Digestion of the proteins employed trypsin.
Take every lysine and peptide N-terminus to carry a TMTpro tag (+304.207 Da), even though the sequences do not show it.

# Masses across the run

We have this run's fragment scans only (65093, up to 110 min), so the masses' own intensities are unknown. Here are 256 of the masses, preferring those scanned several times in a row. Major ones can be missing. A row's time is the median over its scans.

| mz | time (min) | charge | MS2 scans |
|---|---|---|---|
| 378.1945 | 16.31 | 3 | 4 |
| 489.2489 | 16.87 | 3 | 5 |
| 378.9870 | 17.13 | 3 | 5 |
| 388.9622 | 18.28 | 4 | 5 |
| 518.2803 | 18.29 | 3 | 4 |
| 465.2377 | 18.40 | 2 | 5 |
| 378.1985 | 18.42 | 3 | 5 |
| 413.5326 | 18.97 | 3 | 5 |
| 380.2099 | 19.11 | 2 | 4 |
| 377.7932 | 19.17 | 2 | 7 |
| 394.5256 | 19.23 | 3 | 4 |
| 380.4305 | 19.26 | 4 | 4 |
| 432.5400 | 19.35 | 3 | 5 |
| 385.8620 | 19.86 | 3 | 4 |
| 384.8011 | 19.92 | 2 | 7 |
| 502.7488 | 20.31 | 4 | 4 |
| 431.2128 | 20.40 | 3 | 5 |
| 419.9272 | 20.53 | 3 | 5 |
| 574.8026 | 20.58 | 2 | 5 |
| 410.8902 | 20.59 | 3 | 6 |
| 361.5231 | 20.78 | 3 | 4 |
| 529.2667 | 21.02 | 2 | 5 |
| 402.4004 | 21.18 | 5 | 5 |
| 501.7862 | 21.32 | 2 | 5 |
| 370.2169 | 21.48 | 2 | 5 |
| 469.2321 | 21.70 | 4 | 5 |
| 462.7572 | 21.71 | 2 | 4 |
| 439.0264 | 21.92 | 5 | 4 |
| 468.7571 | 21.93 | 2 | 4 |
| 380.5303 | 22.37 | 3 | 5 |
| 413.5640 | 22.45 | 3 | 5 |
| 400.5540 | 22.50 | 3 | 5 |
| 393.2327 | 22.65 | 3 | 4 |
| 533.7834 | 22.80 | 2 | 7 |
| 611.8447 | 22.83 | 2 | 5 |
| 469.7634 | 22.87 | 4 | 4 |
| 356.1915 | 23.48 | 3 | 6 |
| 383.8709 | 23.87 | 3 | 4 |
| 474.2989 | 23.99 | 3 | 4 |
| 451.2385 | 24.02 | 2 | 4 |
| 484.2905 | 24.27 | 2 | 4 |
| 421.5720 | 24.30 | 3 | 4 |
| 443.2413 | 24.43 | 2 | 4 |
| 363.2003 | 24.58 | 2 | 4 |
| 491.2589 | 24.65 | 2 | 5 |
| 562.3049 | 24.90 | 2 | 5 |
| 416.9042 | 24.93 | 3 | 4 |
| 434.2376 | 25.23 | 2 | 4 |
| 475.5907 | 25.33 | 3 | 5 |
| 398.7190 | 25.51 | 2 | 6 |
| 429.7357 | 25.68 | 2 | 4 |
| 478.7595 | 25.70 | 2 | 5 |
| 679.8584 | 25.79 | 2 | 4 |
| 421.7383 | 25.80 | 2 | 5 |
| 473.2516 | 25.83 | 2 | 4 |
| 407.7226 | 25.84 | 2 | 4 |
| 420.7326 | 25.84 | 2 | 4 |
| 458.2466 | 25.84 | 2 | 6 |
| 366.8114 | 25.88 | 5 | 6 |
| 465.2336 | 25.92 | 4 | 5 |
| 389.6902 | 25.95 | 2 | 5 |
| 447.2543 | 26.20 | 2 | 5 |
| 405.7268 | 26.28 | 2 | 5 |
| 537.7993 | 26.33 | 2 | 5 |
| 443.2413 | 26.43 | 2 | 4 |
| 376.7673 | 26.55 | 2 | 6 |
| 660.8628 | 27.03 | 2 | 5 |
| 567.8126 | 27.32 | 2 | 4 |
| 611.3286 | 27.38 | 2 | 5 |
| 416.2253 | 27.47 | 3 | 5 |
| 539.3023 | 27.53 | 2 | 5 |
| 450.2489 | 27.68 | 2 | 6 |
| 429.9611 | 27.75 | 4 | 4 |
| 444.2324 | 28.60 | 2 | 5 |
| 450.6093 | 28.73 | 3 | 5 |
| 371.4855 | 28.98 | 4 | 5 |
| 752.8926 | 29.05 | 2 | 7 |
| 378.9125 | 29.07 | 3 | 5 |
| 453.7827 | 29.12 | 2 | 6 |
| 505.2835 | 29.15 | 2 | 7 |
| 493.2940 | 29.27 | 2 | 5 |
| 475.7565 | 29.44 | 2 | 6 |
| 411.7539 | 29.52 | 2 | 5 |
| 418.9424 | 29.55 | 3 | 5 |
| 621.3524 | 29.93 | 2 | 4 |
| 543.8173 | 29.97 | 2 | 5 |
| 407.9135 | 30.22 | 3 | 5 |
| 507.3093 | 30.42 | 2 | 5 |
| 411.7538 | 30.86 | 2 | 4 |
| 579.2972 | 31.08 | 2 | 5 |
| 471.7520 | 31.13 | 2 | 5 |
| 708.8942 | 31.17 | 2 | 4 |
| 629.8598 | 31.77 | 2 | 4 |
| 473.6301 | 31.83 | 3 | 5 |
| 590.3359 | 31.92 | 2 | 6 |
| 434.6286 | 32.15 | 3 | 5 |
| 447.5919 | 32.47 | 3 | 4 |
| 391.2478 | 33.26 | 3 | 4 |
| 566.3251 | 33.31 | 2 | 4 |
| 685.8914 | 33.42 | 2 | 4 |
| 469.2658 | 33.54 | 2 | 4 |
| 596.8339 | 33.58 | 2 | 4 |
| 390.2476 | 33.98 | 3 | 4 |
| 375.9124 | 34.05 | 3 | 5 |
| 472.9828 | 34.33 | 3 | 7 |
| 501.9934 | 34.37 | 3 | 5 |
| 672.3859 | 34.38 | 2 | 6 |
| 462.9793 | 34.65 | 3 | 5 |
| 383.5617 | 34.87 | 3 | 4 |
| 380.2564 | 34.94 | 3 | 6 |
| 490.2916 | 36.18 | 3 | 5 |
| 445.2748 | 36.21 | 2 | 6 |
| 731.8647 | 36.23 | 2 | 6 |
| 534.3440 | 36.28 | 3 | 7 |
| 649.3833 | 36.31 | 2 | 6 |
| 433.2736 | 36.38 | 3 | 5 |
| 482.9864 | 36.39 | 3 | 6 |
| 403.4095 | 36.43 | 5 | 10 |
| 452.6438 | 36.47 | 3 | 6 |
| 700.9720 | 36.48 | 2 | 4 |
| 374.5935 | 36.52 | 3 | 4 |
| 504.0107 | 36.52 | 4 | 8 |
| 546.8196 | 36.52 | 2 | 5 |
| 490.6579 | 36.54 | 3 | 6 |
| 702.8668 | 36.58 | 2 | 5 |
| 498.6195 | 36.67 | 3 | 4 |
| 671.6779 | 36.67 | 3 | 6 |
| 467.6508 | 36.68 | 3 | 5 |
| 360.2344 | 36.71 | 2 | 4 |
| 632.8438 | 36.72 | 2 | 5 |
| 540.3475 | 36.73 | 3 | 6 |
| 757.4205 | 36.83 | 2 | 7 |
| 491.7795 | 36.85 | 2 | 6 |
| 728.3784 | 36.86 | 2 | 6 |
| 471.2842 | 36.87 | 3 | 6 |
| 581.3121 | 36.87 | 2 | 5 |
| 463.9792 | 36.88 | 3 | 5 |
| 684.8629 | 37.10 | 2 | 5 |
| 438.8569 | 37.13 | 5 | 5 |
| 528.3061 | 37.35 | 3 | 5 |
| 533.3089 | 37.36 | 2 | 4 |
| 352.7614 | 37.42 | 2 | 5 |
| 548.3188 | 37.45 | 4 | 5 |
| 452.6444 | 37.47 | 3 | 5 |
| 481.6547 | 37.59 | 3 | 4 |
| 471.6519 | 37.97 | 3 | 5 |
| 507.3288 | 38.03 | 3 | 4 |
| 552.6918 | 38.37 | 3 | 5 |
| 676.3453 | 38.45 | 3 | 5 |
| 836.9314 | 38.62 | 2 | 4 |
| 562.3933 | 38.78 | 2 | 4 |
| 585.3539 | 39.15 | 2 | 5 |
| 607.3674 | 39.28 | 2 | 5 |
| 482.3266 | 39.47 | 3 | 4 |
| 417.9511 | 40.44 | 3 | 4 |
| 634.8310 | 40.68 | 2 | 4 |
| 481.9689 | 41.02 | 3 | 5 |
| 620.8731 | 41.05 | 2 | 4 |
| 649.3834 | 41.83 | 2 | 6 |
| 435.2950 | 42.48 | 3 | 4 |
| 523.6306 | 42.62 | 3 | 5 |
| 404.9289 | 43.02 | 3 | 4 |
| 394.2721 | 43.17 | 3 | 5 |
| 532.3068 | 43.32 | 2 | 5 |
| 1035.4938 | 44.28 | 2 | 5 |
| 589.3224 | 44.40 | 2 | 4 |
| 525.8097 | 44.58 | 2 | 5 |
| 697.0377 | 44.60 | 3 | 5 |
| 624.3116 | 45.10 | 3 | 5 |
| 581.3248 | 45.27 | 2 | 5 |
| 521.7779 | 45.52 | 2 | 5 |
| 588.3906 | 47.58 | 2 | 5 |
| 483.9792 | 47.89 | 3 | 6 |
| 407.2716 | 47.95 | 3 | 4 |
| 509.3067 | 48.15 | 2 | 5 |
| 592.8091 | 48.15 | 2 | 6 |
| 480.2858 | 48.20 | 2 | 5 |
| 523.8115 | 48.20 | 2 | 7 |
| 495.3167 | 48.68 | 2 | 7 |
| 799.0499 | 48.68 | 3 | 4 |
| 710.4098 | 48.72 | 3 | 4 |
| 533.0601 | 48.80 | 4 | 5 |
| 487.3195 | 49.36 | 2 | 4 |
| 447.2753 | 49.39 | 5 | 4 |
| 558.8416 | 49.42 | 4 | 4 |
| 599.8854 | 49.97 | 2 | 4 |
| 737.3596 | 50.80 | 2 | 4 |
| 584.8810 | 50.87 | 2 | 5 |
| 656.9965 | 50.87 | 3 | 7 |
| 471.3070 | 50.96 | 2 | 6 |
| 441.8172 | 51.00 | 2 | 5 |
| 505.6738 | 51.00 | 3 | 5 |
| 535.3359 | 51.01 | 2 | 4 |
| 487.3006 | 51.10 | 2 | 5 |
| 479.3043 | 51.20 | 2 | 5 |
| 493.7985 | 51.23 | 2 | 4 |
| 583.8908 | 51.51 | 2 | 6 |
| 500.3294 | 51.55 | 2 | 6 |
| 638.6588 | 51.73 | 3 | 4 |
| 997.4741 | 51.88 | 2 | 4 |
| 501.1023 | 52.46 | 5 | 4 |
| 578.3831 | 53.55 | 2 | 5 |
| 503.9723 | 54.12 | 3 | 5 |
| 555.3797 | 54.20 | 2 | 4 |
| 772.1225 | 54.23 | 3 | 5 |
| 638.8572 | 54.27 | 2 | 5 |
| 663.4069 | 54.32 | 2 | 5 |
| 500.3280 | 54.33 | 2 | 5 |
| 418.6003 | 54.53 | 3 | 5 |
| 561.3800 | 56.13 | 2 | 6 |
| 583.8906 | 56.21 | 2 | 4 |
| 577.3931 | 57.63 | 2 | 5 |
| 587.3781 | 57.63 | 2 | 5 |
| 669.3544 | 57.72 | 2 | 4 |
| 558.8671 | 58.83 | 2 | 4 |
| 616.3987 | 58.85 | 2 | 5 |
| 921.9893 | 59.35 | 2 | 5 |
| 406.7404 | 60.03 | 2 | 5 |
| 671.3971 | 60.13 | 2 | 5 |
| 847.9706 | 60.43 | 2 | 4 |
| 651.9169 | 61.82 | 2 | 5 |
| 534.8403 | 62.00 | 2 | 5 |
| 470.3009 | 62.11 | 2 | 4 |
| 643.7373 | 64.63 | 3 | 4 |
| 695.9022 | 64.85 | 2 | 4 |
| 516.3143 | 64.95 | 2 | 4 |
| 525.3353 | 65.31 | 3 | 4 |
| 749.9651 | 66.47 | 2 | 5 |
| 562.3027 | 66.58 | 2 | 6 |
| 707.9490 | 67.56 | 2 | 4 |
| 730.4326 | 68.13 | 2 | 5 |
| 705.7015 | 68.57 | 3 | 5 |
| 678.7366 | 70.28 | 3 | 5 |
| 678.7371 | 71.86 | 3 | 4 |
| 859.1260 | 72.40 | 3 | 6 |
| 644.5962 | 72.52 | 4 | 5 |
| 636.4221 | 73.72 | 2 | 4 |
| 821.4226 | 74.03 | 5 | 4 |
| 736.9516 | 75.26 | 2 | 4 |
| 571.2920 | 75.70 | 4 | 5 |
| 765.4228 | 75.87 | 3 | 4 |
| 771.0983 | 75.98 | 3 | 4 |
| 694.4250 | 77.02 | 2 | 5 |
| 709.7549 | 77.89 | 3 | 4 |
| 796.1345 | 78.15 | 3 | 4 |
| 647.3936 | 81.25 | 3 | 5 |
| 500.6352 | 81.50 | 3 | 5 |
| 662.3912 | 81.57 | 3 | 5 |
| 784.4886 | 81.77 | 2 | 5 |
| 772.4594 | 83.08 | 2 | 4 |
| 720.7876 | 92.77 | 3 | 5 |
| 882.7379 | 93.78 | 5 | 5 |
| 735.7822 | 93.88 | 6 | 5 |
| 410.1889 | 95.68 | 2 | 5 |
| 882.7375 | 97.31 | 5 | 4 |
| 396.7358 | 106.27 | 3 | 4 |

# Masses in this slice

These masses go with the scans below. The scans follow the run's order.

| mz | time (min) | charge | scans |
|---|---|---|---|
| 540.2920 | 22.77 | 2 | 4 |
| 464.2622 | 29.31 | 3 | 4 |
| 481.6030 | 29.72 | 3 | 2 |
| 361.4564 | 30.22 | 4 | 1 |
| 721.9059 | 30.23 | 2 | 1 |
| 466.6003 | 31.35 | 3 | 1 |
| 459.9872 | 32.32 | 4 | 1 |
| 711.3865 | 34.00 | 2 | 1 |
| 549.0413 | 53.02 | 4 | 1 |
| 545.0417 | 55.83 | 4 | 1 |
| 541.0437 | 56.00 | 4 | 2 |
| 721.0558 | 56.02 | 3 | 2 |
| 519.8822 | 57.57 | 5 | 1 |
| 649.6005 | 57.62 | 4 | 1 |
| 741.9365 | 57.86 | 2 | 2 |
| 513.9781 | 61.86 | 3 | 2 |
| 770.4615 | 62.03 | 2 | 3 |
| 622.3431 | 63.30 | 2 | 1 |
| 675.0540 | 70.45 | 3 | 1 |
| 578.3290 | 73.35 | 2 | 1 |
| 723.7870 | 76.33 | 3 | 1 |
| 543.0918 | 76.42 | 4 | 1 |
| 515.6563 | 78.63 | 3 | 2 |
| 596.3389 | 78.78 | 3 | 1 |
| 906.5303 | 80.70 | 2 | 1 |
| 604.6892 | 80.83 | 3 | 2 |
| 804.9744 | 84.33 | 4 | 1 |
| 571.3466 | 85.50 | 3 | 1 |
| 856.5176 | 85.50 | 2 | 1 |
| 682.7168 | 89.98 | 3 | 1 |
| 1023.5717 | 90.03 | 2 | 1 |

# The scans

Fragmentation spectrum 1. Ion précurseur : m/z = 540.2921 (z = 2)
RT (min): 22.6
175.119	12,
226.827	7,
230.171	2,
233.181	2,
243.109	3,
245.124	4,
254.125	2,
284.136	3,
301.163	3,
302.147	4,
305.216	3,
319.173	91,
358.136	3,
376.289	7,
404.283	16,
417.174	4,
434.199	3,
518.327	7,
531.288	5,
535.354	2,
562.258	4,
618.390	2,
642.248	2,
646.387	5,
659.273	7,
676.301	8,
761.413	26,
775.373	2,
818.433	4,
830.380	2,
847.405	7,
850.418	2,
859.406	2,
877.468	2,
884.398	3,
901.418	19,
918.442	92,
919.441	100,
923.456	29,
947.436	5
Peak labels:
175.12 y1 +R
319.17 y3 +GS
434.20 y4 +D
562.26 y5 +Q
676.30 y6 +N
404.28 b1 +V
518.33 b2 +N
646.39 b3 +Q
761.41 b4 +D
818.43 b5 +G
245.12 y2-17
301.16 y3-18
302.15 y3-17
417.17 y4-17
659.27 y6-17
376.29 a1
618.39 a3
531.29 precursor-18^2+
243.11 internal NQ
358.14 internal NQD
305.22 cleaved tag
Putative peptide: VNQDGSR
Chance of being right: 0.99

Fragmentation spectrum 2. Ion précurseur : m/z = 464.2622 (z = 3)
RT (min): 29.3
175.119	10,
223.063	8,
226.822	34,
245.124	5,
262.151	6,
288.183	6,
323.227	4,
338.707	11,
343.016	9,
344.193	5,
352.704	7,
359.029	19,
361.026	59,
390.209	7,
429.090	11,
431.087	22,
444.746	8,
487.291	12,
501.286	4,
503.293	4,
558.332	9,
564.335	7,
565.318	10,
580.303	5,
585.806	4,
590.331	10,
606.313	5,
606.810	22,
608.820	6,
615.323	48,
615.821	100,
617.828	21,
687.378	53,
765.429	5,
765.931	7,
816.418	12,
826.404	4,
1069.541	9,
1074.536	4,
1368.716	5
Peak labels:
175.12 y1 +R
262.15 y2 +S
390.21 y3 +Q
503.29 y4 +L
590.33 y5 +S
687.38 y6 +P
344.19 y6^2+
816.42 y7 +E
288.18 b3^2+ +GGR
352.70 b4^2+ +E
444.75 b6^2+ +PS
501.29 b7^2+ +L
565.32 b8^2+ +Q
245.12 y2-17
558.33 b3-17
Putative peptide: GGREPSLQSR
Chance of being right: 0.99

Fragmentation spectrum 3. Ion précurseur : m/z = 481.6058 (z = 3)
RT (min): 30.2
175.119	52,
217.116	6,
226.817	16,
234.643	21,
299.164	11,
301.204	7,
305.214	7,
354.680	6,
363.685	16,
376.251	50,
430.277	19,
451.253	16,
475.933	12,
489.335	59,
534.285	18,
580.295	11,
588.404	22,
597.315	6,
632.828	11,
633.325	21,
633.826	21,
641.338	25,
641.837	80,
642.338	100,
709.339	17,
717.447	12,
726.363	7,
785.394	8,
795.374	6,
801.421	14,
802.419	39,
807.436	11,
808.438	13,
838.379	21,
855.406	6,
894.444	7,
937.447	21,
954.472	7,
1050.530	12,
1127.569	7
Peak labels:
175.12 y1 +R
234.64 y3^2+ +HR
597.32 y4 +E
299.16 y4^2+
726.36 y5 +E
363.69 y5^2+
855.41 y6 +E
954.47 y7 +V
534.29 y8^2+ +I
376.25 b1 +A
489.34 b2 +I
588.40 b3 +V
717.45 b4 +E
451.25 y3-17
580.30 y4-17
709.34 y5-17
354.68 y5-18^2+
838.38 y6-17
937.45 y7-17
1050.53 y8-17
475.93 precursor-17^3+
305.21 cleaved tag
Putative peptide: AIVEEEHRR
Chance of being right: 0.99

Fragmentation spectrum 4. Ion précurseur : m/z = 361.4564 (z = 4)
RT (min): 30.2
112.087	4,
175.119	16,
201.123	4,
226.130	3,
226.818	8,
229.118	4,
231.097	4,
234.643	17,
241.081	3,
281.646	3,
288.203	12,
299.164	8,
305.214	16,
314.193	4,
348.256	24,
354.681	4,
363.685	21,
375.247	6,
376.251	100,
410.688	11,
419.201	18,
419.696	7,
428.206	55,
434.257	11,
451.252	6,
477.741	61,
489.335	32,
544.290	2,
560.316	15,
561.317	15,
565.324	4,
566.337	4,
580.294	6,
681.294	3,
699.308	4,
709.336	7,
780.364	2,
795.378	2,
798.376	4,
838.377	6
Same neutral mass as scan 3, at another charge and at about the same time. Recurring here: scan 3's b1, b2, y1, y3^2+, y4^2+ and y5^2+.
Peak labels:
175.12 y1 +R
234.64 y3^2+ +HR
299.16 y4^2+ +E
363.69 y5^2+ +E
428.21 y6^2+ +E
477.74 y7^2+ +V
376.25 b1 +A
489.34 b2 +I
314.19 y2-17
451.25 y3-17
226.13 y3-17^2+
580.29 y4-17
709.34 y5-17
354.68 y5-18^2+
838.38 y6-17
419.20 y6-18^2+
419.70 y6-17^2+
348.26 a1
201.12 internal VE-28
229.12 internal VE
112.09 R-17 immonium
305.21 cleaved tag
Putative peptide: AIVEEEHRR
Chance of being right: 0.99

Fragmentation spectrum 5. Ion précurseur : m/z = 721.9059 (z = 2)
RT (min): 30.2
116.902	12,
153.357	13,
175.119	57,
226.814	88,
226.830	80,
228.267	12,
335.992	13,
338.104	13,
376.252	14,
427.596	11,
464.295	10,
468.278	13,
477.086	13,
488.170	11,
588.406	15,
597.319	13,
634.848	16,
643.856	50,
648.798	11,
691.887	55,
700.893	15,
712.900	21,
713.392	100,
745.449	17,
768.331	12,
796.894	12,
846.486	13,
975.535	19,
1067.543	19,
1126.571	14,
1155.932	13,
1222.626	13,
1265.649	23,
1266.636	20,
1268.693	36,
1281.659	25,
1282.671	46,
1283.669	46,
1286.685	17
Same neutral mass as scan 3, in a different charge state and at about the same time. Shared peaks include that scan's b1, b3, y1 and y4.
Peak labels:
175.12 y1 +R
468.28 y3 +HR
597.32 y4 +E
1067.54 y8
376.25 b1 +A
588.41 b3 +IV
846.49 b5 +EE
975.54 b6 +E
1268.69 b8 +HR
634.85 b8^2+
712.90 precursor-18^2+
713.39 precursor-17^2+
Putative peptide: AIVEEEHRR
Chance of being right: 0.95

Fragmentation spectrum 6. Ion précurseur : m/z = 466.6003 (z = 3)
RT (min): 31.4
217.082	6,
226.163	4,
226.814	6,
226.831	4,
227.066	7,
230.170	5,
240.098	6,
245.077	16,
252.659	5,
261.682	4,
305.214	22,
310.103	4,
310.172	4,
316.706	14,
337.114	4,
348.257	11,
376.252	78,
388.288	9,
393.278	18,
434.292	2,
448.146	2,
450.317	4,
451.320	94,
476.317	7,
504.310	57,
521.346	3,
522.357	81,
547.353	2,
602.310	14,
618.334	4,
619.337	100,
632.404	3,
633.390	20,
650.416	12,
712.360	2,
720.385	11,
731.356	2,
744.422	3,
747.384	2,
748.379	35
Peak labels:
451.32 y1 +K
226.16 y1^2+
522.36 y2 +A
261.68 y2^2+
650.42 y3 +Q
376.25 b1 +A
504.31 b2 +Q
619.34 b3 +D
748.38 b4 +E
434.29 y1-17
632.40 y3-18
633.39 y3-17
602.31 b3-17
731.36 b4-17
348.26 a1
476.32 a2
720.39 a4
217.08 internal DE-28
227.07 internal DE-18
245.08 internal DE
305.21 cleaved tag
Putative peptide: AQDEQAK
Chance of being right: 0.98

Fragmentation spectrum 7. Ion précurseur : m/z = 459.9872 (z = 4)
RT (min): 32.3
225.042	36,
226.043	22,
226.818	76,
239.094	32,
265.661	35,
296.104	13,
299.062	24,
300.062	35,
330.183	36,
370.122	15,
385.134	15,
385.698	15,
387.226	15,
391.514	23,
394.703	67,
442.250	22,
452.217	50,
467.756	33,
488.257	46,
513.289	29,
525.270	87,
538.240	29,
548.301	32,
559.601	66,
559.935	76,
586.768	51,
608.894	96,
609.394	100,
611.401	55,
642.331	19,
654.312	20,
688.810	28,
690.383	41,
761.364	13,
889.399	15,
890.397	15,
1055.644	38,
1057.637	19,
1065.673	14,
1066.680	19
Peak labels:
265.66 y4^2+
330.18 y5^2+ +E
394.70 y6^2+ +E
452.22 y7^2+ +D
538.24 y9^2+ +GD
586.77 y10^2+ +P
391.51 y10^3+
688.81 y12^2+ +GF
467.76 b6^2+
525.27 b7^2+ +D
654.31 b9^2+ +EE
442.25 y3-17
513.29 y4-17
642.33 y5-17
385.70 y6-18^2+
385.13 internal PGDD
Putative peptide: RGFPGDDEEAQRR
Chance of being right: 0.95

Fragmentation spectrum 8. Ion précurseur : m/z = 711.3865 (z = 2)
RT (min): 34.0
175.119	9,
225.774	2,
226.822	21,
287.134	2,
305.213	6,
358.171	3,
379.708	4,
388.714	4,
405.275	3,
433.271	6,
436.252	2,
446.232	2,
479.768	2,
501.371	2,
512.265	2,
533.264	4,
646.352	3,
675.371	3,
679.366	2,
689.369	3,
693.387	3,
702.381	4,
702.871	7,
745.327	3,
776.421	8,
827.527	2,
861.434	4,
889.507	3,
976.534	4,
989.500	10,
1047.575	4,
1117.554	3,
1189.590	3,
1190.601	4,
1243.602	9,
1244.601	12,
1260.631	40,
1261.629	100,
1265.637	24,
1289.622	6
Peak labels:
175.12 y1 +R
446.23 y4 +AAE
533.26 y5 +S
646.35 y6 +L
861.43 y8 +NT
989.50 y9 +Q
433.27 b1 +Q
675.37 b3 +QN
776.42 b4 +T
889.51 b5 +L
976.53 b6 +S
1047.58 b7 +A
287.13 y2-17
358.17 y3-17
405.28 a1
702.38 precursor-18^2+
702.87 precursor-17^2+
305.21 cleaved tag
Putative peptide: QQNTLSAAER
Chance of being right: 0.99

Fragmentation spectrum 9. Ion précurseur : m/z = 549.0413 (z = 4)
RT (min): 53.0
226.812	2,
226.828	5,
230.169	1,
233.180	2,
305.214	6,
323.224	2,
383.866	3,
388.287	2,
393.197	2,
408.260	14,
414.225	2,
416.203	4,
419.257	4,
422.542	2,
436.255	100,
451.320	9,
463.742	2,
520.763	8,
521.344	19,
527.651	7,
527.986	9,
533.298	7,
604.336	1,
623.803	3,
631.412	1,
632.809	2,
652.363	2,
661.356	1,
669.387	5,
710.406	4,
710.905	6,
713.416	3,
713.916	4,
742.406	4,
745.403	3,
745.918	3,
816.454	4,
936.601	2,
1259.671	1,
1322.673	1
Peak labels:
451.32 y1 +K
669.39 y2 +W[Dioxidation]
816.45 y3 +F
419.26 b1 +N
533.30 b2 +N
604.34 b3 +A
661.36 b4 +G
463.74 b7^2+ +GHA
520.76 b8^2+ +N
393.20 b9^3+ +H
632.81 b10^2+ +S
652.36 y2-17
623.80 b10-18^2+
305.21 cleaved tag
Putative peptide: NNAGGHANHSLFW[Dioxidation]K
Chance of being right: 0.90

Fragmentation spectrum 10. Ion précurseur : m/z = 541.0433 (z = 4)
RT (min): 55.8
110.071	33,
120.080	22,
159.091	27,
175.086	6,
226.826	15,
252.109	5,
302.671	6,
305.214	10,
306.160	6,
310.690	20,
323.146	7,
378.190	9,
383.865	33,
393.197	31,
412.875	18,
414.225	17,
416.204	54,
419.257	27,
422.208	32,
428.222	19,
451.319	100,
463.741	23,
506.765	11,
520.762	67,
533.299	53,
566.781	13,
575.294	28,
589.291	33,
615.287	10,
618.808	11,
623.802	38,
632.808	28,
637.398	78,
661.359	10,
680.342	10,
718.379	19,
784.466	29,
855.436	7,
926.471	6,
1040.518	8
Against scan 9, the neutral mass is about 31.99 Da lighter. Recurring here: scan 9's b1, b2, b4, b7^2+, b8^2+, b9^3+, b10^2+ and y1. Shifted by that mass: scan 9's y2 to 637.40, y3 to 784.47.
Peak labels:
451.32 y1 +K
637.40 y2 +W
784.47 y3 +F
419.26 b1 +N
533.30 b2 +N
661.36 b4 +AG
718.38 b5 +G
855.44 b6 +H
428.22 b6^2+
926.47 b7 +A
463.74 b7^2+
1040.52 b8 +N
520.76 b8^2+
589.29 b9^2+ +H
393.20 b9^3+
632.81 b10^2+ +S
422.21 b10^3+
310.69 y2-17^2+
623.80 b10-18^2+
680.34 b11-18^2+
252.11 internal NH
323.15 internal HAN
110.07 H immonium
120.08 F immonium
159.09 W immonium
305.21 cleaved tag
Putative peptide: NNAGGHANHSLFWK
Chance of being right: 0.99

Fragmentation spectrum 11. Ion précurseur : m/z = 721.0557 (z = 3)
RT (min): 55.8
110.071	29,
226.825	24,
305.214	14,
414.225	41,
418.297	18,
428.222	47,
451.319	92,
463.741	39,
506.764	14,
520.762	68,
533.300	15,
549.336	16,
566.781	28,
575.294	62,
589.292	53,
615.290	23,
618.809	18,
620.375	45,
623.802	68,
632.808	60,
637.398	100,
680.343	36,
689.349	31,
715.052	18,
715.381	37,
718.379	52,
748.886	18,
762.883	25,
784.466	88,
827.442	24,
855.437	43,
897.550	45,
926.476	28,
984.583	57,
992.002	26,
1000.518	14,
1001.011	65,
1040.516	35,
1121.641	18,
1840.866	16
Same neutral mass as scan 10, in a different charge state and at about the same time. Recurring here: that scan's b7^2+, b8, b8^2+, b9^2+, b10^2+, y1, y2 and y3.
Peak labels:
451.32 y1 +K
637.40 y2 +W
784.47 y3 +F
897.55 y4 +L
984.58 y5 +S
1121.64 y6 +H
533.30 b2 +NN
718.38 b5 +AGG
855.44 b6 +H
428.22 b6^2+
926.48 b7 +A
463.74 b7^2+
1040.52 b8 +N
520.76 b8^2+
589.29 b9^2+ +H
632.81 b10^2+ +S
689.35 b11^2+ +L
762.88 b12^2+ +F
620.38 y2-17
623.80 b10-18^2+
680.34 b11-18^2+
827.44 a6
715.05 precursor-18^3+
715.38 precursor-17^3+
110.07 H immonium
305.21 cleaved tag
Putative peptide: NNAGGHANHSLFWK
Chance of being right: 0.99

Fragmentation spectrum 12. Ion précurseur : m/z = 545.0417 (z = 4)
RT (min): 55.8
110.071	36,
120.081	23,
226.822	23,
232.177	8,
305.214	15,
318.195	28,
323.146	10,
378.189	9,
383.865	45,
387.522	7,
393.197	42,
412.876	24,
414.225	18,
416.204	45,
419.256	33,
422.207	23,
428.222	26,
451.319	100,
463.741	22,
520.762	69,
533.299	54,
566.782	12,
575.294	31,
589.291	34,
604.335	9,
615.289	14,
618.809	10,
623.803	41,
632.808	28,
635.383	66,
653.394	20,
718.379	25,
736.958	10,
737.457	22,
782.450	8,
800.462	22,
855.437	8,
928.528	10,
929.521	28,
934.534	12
Against scan 11, the neutral mass is about 15.99 Da heavier. Shared peaks include scan 11's b5, b6, b6^2+, b7^2+, b8^2+, b9^2+, b10^2+ and y1. Moved by the same mass: scan 11's y2 to 653.39, y3 to 800.46.
Peak labels:
451.32 y1 +K
653.39 y2 +W[Oxidation]
800.46 y3 +F
419.26 b1 +N
533.30 b2 +N
604.34 b3 +A
718.38 b5 +GG
855.44 b6 +H
428.22 b6^2+
463.74 b7^2+ +A
520.76 b8^2+ +N
589.29 b9^2+ +H
393.20 b9^3+
632.81 b10^2+ +S
422.21 b10^3+
635.38 y2-18
782.45 y3-18
623.80 b10-18^2+
323.15 internal HAN
110.07 H immonium
120.08 F immonium
305.21 cleaved tag
Putative peptide: NNAGGHANHSLFW[Oxidation]K
Chance of being right: 0.90

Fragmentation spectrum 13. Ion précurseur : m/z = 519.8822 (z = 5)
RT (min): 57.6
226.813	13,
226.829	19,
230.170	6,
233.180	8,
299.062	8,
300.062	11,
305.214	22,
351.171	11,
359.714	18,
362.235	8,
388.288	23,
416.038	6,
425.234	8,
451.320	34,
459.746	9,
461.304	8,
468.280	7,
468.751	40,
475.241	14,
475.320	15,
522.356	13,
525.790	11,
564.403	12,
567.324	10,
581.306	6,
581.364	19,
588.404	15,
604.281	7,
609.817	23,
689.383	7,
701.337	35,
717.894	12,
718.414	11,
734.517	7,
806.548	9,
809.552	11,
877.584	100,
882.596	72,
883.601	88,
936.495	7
Peak labels:
475.24 y3 +HYR
604.28 y4 +E
701.34 y5 +P
351.17 y5^2+
567.32 y6^2+ +K
689.38 y8^2+ +PF
717.89 y9^2+ +G
468.28 b1 +Y
581.36 b2 +L
718.41 b3 +H
359.71 b3^2+
425.23 b4^2+ +M
936.50 b5 +S
468.75 b5^2+
581.31 b7^2+ +PQ
609.82 b8^2+ +G
459.75 b5-18^2+
305.21 cleaved tag
Putative peptide: YLHMSPQGPFKPEHYR
Chance of being right: 0.99

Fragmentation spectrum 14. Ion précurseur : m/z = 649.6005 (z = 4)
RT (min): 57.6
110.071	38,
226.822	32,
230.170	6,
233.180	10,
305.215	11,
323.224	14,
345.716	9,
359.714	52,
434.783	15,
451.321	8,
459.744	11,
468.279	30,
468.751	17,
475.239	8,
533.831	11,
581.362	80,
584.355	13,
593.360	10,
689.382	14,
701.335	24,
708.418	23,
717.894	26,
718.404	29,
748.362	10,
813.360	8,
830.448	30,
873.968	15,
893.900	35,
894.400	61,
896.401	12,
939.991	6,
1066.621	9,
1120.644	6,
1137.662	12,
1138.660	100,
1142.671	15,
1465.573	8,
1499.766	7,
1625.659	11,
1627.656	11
Same neutral mass as scan 13, in a different charge state and at about the same time. The peaks in common include scan 13's b1, b2, b3^2+, b5^2+, y3, y5, y8^2+ and y9^2+.
Peak labels:
475.24 y3 +HYR
701.34 y5 +PE
689.38 y8^2+ +PFK
717.89 y9^2+ +G
830.45 y11^2+ +PQ
873.97 y12^2+ +S
468.28 b1 +Y
581.36 b2 +L
359.71 b3^2+ +H
468.75 b5^2+ +MS
459.74 b5-18^2+
110.07 H immonium
305.22 cleaved tag
Putative peptide: YLHMSPQGPFKPEHYR
Chance of being right: 0.99

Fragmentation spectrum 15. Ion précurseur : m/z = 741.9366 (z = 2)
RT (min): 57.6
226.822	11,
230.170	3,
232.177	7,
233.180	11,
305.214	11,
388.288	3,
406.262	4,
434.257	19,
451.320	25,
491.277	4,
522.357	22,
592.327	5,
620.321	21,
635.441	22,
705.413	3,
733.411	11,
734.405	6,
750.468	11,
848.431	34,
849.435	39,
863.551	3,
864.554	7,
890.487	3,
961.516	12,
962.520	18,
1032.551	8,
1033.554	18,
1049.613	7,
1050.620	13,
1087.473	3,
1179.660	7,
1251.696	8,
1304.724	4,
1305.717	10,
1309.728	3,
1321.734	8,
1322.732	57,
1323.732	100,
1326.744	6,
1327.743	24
Peak labels:
451.32 y1 +K
522.36 y2 +A
635.44 y3 +I
750.47 y4 +D
863.55 y5 +I
1049.61 y7 +GE
434.26 b1 +E
491.28 b2 +G
620.32 b3 +E
733.41 b4 +I
848.43 b5 +D
961.52 b6 +I
1032.55 b7 +A
406.26 a1
592.33 a3
705.41 a4
305.21 cleaved tag
Putative peptide: EGEIDIAK
Chance of being right: 0.99

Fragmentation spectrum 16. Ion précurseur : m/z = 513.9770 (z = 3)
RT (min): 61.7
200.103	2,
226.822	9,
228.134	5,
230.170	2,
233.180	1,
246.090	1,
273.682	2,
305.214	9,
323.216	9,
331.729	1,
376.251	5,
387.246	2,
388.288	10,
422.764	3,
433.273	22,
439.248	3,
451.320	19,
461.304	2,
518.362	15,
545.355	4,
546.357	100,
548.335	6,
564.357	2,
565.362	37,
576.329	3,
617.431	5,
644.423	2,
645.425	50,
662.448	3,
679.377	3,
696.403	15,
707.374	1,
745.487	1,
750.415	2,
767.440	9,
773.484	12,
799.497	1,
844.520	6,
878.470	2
Peak labels:
451.32 y1 +K
565.36 y2 +N
696.40 y3 +M
767.44 y4 +A
376.25 b1 +A
433.27 b2 +G
546.36 b3 +L
645.43 b4 +V
773.48 b5 +Q
844.52 b6 +A
548.34 y2-17
679.38 y3-17
750.42 y4-17
878.47 y5-17
518.36 a3
617.43 a4
745.49 a5
200.10 internal QA
228.13 internal VQ
246.09 internal MN
305.21 cleaved tag
Putative peptide: AGLVQAMNK
Chance of being right: 0.99

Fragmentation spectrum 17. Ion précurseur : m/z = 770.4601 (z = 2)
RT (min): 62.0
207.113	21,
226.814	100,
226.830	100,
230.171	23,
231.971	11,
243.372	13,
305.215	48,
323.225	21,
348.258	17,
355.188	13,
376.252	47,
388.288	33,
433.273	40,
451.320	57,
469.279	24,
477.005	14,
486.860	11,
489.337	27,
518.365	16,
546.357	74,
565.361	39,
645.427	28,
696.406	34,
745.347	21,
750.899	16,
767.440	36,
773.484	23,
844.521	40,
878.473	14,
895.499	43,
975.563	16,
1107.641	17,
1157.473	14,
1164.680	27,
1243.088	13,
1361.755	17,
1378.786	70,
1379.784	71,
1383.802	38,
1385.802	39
The same neutral mass as scan 16, in a different charge state and at about the same time. Shared peaks include scan 16's b3, b4, b5, b6, y1, y2, y3 and y4.
Peak labels:
451.32 y1 +K
565.36 y2 +N
696.41 y3 +M
767.44 y4 +A
895.50 y5 +Q
1164.68 y8 +GLV
376.25 b1 +A
433.27 b2 +G
546.36 b3 +L
645.43 b4 +V
773.48 b5 +Q
844.52 b6 +A
975.56 b7 +M
878.47 y5-17
348.26 a1
518.37 a3
305.22 cleaved tag
Putative peptide: AGLVQAMNK
Chance of being right: 0.99

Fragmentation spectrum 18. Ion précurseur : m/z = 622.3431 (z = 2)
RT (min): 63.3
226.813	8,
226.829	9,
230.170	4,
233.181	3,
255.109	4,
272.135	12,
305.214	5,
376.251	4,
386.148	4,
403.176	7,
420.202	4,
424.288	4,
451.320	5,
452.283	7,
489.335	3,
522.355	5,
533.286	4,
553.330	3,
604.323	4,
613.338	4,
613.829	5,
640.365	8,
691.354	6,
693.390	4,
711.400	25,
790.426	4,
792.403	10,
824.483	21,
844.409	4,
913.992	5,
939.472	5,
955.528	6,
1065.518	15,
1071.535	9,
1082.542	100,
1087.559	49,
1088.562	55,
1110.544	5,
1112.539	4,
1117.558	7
Peak labels:
420.20 y3 +MNR
533.29 y4 +L
604.32 y5 +A
691.35 y6 +S
792.40 y7 +T
452.28 b1 +F
553.33 b2 +T
640.37 b3 +S
711.40 b4 +A
824.48 b5 +L
955.53 b6 +M
272.14 y2-17
403.18 y3-17
693.39 b4-18
424.29 a1
613.34 precursor-18^2+
613.83 precursor-17^2+
305.21 cleaved tag
Putative peptide: FTSALMNR
Chance of being right: 0.99

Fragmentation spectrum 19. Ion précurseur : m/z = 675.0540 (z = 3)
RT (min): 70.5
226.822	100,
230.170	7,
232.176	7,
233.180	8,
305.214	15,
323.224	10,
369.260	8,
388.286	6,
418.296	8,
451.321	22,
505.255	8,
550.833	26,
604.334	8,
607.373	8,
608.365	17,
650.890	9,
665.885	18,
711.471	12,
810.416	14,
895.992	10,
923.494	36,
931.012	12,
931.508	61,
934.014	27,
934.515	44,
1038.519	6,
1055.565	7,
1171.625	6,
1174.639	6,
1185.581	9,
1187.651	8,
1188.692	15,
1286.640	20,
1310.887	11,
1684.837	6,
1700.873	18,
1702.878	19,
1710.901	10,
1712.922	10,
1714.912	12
Peak labels:
810.42 y7
923.49 y8 +L
1038.52 y9 +D
1185.58 y10 +F
1286.64 y11 +T
369.26 b1^2+ +K
550.83 b4^2+ +TFD
607.37 b5^2+ +L
650.89 b6^2+ +S
505.26 y4-18
305.21 cleaved tag
Putative peptide: KTFDLSVTNSFR
Chance of being right: 0.99

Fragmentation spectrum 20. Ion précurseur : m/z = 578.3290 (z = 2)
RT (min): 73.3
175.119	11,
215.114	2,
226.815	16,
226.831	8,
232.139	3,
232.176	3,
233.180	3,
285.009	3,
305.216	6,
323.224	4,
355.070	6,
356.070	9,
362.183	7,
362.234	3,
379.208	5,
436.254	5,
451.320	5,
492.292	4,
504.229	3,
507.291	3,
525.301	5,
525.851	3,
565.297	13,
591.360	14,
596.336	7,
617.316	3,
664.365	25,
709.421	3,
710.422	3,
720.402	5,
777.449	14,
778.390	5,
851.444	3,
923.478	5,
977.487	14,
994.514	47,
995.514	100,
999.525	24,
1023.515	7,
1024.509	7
Peak labels:
175.12 y1 +R
232.14 y2 +G
379.21 y3 +F
492.29 y4 +I
591.36 y5 +V
720.40 y6 +E
436.25 b1 +M
565.30 b2 +E
664.37 b3 +V
777.45 b4 +I
215.11 y2-17
362.18 y3-17
305.22 cleaved tag
Putative peptide: MEVIFGR
Chance of being right: 0.99

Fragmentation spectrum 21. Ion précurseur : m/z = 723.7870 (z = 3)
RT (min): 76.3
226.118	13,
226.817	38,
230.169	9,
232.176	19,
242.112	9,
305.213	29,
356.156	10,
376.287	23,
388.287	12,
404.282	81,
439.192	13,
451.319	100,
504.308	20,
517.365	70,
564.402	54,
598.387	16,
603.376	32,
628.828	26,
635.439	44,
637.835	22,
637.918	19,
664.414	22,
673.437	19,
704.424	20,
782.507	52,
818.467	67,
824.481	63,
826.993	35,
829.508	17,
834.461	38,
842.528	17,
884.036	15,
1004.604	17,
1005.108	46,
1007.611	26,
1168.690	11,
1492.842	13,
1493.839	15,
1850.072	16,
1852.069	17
Peak labels:
451.32 y1 +K
598.39 y2 +F
824.48 y4 +PE
664.41 y6^2+ +KA
826.99 y9^2+ +PLD
404.28 b1 +V
517.37 b2 +I
842.53 b5 +PLD
637.92 b6^2+ +K
673.44 b7^2+ +A
376.29 a1
829.51 internal PLDKA
305.21 cleaved tag
Putative peptide: VIPLDKAPEFK
Chance of being right: 0.99

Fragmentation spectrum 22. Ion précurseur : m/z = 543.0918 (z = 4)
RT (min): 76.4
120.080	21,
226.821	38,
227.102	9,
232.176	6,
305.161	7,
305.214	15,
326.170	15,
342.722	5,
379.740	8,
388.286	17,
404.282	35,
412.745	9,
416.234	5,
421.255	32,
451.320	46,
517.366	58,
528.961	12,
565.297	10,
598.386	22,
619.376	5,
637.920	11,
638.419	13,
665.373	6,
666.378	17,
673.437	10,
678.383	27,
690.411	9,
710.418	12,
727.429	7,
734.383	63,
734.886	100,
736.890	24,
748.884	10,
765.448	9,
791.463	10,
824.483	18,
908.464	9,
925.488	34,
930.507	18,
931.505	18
Same neutral mass as scan 21, at another charge and at about the same time. Recurring here: scan 21's b1, b2, b6^2+, b7^2+, y1, y2 and y4.
Peak labels:
451.32 y1 +K
598.39 y2 +F
727.43 y3 +E
824.48 y4 +P
412.75 y4^2+
404.28 b1 +V
517.37 b2 +I
637.92 b6^2+
673.44 b7^2+ +A
326.17 internal PLD
619.38 internal DKA
120.08 F immonium
305.21 cleaved tag
638.42 b6^2+ iso1
Putative peptide: VIPLDKAPEFK
Chance of being right: 0.99

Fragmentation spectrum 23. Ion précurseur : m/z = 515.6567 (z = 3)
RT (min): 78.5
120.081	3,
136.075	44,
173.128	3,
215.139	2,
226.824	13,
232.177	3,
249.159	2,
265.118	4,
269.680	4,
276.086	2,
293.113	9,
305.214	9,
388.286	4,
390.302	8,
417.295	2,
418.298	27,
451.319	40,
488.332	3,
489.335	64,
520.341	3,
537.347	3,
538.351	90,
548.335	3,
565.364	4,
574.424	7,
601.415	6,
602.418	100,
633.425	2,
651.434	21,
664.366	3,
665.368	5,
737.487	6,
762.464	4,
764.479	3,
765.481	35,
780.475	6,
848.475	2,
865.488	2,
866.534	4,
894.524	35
Peak labels:
451.32 y1 +K
538.35 y2 +S
269.68 y2^2+
651.43 y3 +L
780.48 y4 +E
418.30 b1 +I
489.34 b2 +A
602.42 b3 +L
765.48 b4 +Y
894.52 b5 +E
520.34 y2-18
633.43 y3-18
762.46 y4-18
390.30 a1
574.42 a3
737.49 a4
866.53 a5
265.12 internal YE-28
293.11 internal YE
136.08 Y immonium
305.21 cleaved tag
Putative peptide: IALYELSK
Chance of being right: 0.99

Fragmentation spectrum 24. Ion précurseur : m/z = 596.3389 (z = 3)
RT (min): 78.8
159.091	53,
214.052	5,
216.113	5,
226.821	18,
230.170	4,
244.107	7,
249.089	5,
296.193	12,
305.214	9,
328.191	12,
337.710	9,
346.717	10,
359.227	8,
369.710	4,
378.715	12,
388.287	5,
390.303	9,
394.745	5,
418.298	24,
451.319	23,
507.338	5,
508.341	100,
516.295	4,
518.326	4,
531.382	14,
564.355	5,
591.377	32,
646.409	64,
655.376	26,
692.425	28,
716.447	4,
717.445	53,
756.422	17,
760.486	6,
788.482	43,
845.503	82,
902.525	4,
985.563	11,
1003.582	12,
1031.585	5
Peak labels:
451.32 y1 +K
508.34 y2 +G
655.38 y3 +M[Oxidation]
328.19 y3^2+
756.42 y4 +T
378.72 y4^2+
418.30 b1 +L
531.38 b2 +L
646.41 b3 +D
717.45 b4 +A
788.48 b5 +A
845.50 b6 +G
1031.59 b7 +W
591.38 y3-64
296.19 y3-64^2+
692.43 y4-64
346.72 y4-64^2+
369.71 y4-18^2+
390.30 a1
760.49 a5
1003.58 a7
216.11 internal GW-28
244.11 internal GW
249.09 internal TM[Oxidation]
159.09 W immonium
305.21 cleaved tag
Putative peptide: LLDAAGWTM[Oxidation]GK
Chance of being right: 0.99

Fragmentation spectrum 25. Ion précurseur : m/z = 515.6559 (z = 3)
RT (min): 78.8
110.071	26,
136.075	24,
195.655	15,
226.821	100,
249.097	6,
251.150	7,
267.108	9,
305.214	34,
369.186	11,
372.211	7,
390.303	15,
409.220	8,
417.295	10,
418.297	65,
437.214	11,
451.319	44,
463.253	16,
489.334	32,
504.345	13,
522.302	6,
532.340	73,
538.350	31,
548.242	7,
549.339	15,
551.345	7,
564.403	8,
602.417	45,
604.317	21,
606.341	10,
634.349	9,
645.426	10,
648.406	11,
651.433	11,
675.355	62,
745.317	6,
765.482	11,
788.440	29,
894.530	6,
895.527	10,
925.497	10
Same precursor as scan 23 and at about the same time. Shared peaks include that scan's b1, b2, b3, b4, b5, y1, y2 and y3.
Peak labels:
451.32 y1 +K
538.35 y2 +S
651.43 y3 +L
418.30 b1 +I
489.33 b2 +A
602.42 b3 +L
765.48 b4 +Y
894.53 b5 +E
390.30 a1
136.08 Y immonium
305.21 cleaved tag
Putative peptide: IALYELSK
Chance of being right: 0.99

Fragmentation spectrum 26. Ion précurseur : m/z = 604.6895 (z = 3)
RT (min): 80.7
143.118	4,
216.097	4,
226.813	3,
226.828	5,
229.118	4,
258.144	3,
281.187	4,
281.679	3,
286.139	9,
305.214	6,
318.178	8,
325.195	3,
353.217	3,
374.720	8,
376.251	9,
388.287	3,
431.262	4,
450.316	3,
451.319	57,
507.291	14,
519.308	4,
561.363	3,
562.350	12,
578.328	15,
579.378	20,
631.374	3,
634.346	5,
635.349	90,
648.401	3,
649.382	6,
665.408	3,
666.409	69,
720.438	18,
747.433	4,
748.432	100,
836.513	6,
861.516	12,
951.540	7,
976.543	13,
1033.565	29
Peak labels:
451.32 y1 +K
579.38 y2 +Q
666.41 y3 +S
836.51 y5 +GI
951.54 y6 +D
376.25 b1 +A
507.29 b2 +M
578.33 b3 +A
635.35 b4 +G
748.43 b5 +L
861.52 b6 +I
976.54 b7 +D
1033.57 b8 +G
561.36 y2-18
562.35 y2-17
281.68 y2-17^2+
648.40 y3-18
649.38 y3-17
325.20 y3-17^2+
720.44 a5
216.10 internal SQ
229.12 internal ID
258.14 internal GIS
286.14 internal IDG
305.21 cleaved tag
Putative peptide: AMAGLIDGISQK
Chance of being right: 0.99

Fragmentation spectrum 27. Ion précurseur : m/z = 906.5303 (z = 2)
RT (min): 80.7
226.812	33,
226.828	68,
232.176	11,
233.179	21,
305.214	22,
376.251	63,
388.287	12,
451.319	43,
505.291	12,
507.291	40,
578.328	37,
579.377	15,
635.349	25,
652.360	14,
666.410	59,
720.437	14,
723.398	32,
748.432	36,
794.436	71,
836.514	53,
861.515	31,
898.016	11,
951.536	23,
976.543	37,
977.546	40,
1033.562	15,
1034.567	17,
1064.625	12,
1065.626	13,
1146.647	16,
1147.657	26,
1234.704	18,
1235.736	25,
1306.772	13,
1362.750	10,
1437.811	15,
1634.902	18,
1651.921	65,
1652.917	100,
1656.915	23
Same neutral mass as scan 26, in a different charge state and at about the same time. Recurring here: scan 26's b6, b7, b8, y1, y2, y3, y5 and y6.
Peak labels:
451.32 y1 +K
579.38 y2 +Q
666.41 y3 +S
836.51 y5 +GI
951.54 y6 +D
1064.63 y7 +I
376.25 b1 +A
507.29 b2 +M
578.33 b3 +A
635.35 b4 +G
748.43 b5 +L
861.52 b6 +I
976.54 b7 +D
1033.56 b8 +G
1146.65 b9 +I
720.44 a5
898.02 precursor-17^2+
305.21 cleaved tag
977.55 b7 iso1
1034.57 b8 iso1
1065.63 y7 iso1
Putative peptide: AMAGLIDGISQK
Chance of being right: 0.99

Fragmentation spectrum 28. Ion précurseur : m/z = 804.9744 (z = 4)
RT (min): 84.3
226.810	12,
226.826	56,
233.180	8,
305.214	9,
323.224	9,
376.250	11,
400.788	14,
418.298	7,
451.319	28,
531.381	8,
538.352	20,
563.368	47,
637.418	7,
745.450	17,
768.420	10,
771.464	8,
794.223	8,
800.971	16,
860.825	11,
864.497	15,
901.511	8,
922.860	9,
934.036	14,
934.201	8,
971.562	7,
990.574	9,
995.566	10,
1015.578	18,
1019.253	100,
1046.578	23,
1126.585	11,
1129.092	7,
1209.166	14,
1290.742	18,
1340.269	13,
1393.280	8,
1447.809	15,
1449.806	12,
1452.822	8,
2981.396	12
Peak labels:
451.32 y1 +K
538.35 y2 +S
637.42 y3 +V
745.45 y10^2+
1046.58 y16^2+
1209.17 y19^2+ +PLD
418.30 b1 +L
531.38 b2 +L
400.79 b4^2+ +IR
563.37 b7^2+ +PLD
771.46 b11^2+
864.50 b13^2+ +AD
1290.74 b20^2+
860.83 b20^3+
1340.27 b21^2+ +V
922.86 b22^3+ +S
934.04 b14-17^2+
990.57 b15-17^2+
305.21 cleaved tag
Putative peptide: LLIRPLDVTSEADRIQLVNEVSK
Chance of being right: 0.90

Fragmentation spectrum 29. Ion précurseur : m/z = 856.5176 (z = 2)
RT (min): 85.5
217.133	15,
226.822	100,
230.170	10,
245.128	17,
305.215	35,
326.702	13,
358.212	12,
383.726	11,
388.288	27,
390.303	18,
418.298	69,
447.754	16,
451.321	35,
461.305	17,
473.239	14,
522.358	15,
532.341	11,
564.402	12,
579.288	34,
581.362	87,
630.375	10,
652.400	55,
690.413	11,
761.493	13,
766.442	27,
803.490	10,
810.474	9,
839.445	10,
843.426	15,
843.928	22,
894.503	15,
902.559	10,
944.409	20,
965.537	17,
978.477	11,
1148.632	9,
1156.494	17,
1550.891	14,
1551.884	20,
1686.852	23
Peak labels:
451.32 y1 +K
564.40 y2 +L
810.47 y4 +MD
532.34 b2 +NI
690.41 b4 +TG
803.49 b5 +I
902.56 b6 +V
1148.63 b8 +MD
305.22 cleaved tag
Putative peptide: NITGIVMDLK
Chance of being right: 0.85
Not ruled out: INTGIVMDLK (0.05)

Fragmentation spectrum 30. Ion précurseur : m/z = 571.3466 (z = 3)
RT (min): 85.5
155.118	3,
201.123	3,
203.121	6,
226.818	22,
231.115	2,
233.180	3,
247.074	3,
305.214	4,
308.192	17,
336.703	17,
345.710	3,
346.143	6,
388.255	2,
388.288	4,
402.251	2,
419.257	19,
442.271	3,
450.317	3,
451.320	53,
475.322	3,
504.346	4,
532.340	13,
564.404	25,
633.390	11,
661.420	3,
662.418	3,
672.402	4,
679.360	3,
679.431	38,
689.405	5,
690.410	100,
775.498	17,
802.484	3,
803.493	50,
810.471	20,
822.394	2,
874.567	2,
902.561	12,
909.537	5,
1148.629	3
Same neutral mass as scan 29, at another charge and at about the same time. Recurring here: that scan's b2, b4, b5, b6, b8, y1, y2 and y4.
Peak labels:
451.32 y1 +K
564.40 y2 +L
679.43 y3 +D
810.47 y4 +M
909.54 y5 +V
419.26 b1 +N
532.34 b2 +I
633.39 b3 +T
690.41 b4 +G
803.49 b5 +I
902.56 b6 +V
1148.63 b8 +MD
661.42 y3-18
672.40 b4-18
504.35 a2
662.42 a4
775.50 a5
874.57 a6
203.12 internal VM-28
231.12 internal VM
247.07 internal MD
346.14 internal VMD
305.21 cleaved tag
Putative peptide: NITGIVMDLK
Chance of being right: 0.99

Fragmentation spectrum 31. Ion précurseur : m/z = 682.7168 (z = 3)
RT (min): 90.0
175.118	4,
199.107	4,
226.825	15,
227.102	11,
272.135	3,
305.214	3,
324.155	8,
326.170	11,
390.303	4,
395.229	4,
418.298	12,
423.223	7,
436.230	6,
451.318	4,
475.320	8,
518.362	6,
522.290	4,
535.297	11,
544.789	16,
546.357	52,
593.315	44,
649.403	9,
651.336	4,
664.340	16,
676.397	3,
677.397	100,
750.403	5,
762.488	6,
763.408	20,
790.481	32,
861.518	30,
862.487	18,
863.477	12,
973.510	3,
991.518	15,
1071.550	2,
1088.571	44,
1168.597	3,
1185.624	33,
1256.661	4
Peak labels:
175.12 y1 +R
436.23 y3 +FN
535.30 y4 +V
664.34 y5 +E
763.41 y6 +V
991.52 y8 +EV
1088.57 y9 +P
544.79 y9^2+
1185.62 y10 +P
593.32 y10^2+
1256.66 y11 +A
418.30 b1 +L
475.32 b2 +G
546.36 b3 +A
677.40 b4 +M
790.48 b5 +I
861.52 b6 +A
272.14 y2-17
973.51 y8-18
1071.55 y9-17
1168.60 y10-17
390.30 a1
518.36 a3
649.40 a4
762.49 a5
199.11 internal PE-28
227.10 internal PE
324.16 internal PPE
326.17 internal PEV
423.22 internal PPEV
522.29 internal PPEVV
651.34 internal PPEVVE
305.21 cleaved tag
Putative peptide: LGAMIAPPEVVEVFNR
Chance of being right: 0.99

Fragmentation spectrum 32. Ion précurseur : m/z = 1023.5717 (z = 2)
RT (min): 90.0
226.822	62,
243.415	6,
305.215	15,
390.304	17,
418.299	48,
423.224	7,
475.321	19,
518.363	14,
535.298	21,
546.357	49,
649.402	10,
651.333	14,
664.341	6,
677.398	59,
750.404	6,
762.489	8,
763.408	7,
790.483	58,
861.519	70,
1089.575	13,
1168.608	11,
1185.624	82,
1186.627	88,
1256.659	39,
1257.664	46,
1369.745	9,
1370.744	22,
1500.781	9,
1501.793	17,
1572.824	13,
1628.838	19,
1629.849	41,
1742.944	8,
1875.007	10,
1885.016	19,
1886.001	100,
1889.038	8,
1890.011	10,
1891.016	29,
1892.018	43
The same neutral mass as scan 31, in a different charge state and at about the same time. Recurring here: scan 31's b4, b5, b6, y4, y5, y6, y10 and y11.
Peak labels:
535.30 y4
664.34 y5 +E
763.41 y6 +V
1185.62 y10
1256.66 y11 +A
1369.75 y12 +I
1500.78 y13 +M
1628.84 y15 +GA
418.30 b1 +L
475.32 b2 +G
546.36 b3 +A
677.40 b4 +M
790.48 b5 +I
861.52 b6 +A
1168.61 y10-17
390.30 a1
518.36 a3
649.40 a4
762.49 a5
423.22 internal PPEV
651.33 internal PPEVVE
305.22 cleaved tag
1186.63 y10 iso1
1257.66 y11 iso1
Putative peptide: LGAMIAPPEVVEVFNR
Chance of being right: 0.99

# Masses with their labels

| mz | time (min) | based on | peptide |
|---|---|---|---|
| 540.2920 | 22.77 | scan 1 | VNQDGSR |
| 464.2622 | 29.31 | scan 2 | GGREPSLQSR |
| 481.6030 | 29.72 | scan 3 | AIVEEEHRR |
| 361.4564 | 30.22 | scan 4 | AIVEEEHRR |
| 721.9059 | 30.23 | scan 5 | AIVEEEHRR |
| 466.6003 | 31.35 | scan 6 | AQDEQAK |
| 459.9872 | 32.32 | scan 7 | RGFPGDDEEAQRR |
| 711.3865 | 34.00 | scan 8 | QQNTLSAAER |
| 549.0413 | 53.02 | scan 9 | NNAGGHANHSLFW[Dioxidation]K |
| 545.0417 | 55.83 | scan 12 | NNAGGHANHSLFW[Oxidation]K |
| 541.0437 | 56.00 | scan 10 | NNAGGHANHSLFWK |
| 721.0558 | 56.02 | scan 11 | NNAGGHANHSLFWK |
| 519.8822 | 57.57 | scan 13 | YLHMSPQGPFKPEHYR |
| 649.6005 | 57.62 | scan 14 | YLHMSPQGPFKPEHYR |
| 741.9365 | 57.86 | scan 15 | EGEIDIAK |
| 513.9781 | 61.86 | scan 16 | AGLVQAMNK |
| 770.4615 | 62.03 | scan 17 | AGLVQAMNK |
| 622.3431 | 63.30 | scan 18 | FTSALMNR |
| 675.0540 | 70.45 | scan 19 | KTFDLSVTNSFR |
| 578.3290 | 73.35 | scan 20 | MEVIFGR |
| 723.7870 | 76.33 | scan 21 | VIPLDKAPEFK |
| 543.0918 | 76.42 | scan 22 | VIPLDKAPEFK |
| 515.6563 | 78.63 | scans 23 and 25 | IALYELSK |
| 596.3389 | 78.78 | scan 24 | LLDAAGWTM[Oxidation]GK |
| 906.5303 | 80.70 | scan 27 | AMAGLIDGISQK |
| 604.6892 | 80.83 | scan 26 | AMAGLIDGISQK |
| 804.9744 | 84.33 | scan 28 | LLIRPLDVTSEADRIQLVNEVSK |
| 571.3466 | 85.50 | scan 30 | NITGIVMDLK |
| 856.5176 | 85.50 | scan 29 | NITGIVMDLK |
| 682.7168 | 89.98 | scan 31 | LGAMIAPPEVVEVFNR |
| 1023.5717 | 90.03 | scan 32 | LGAMIAPPEVVEVFNR |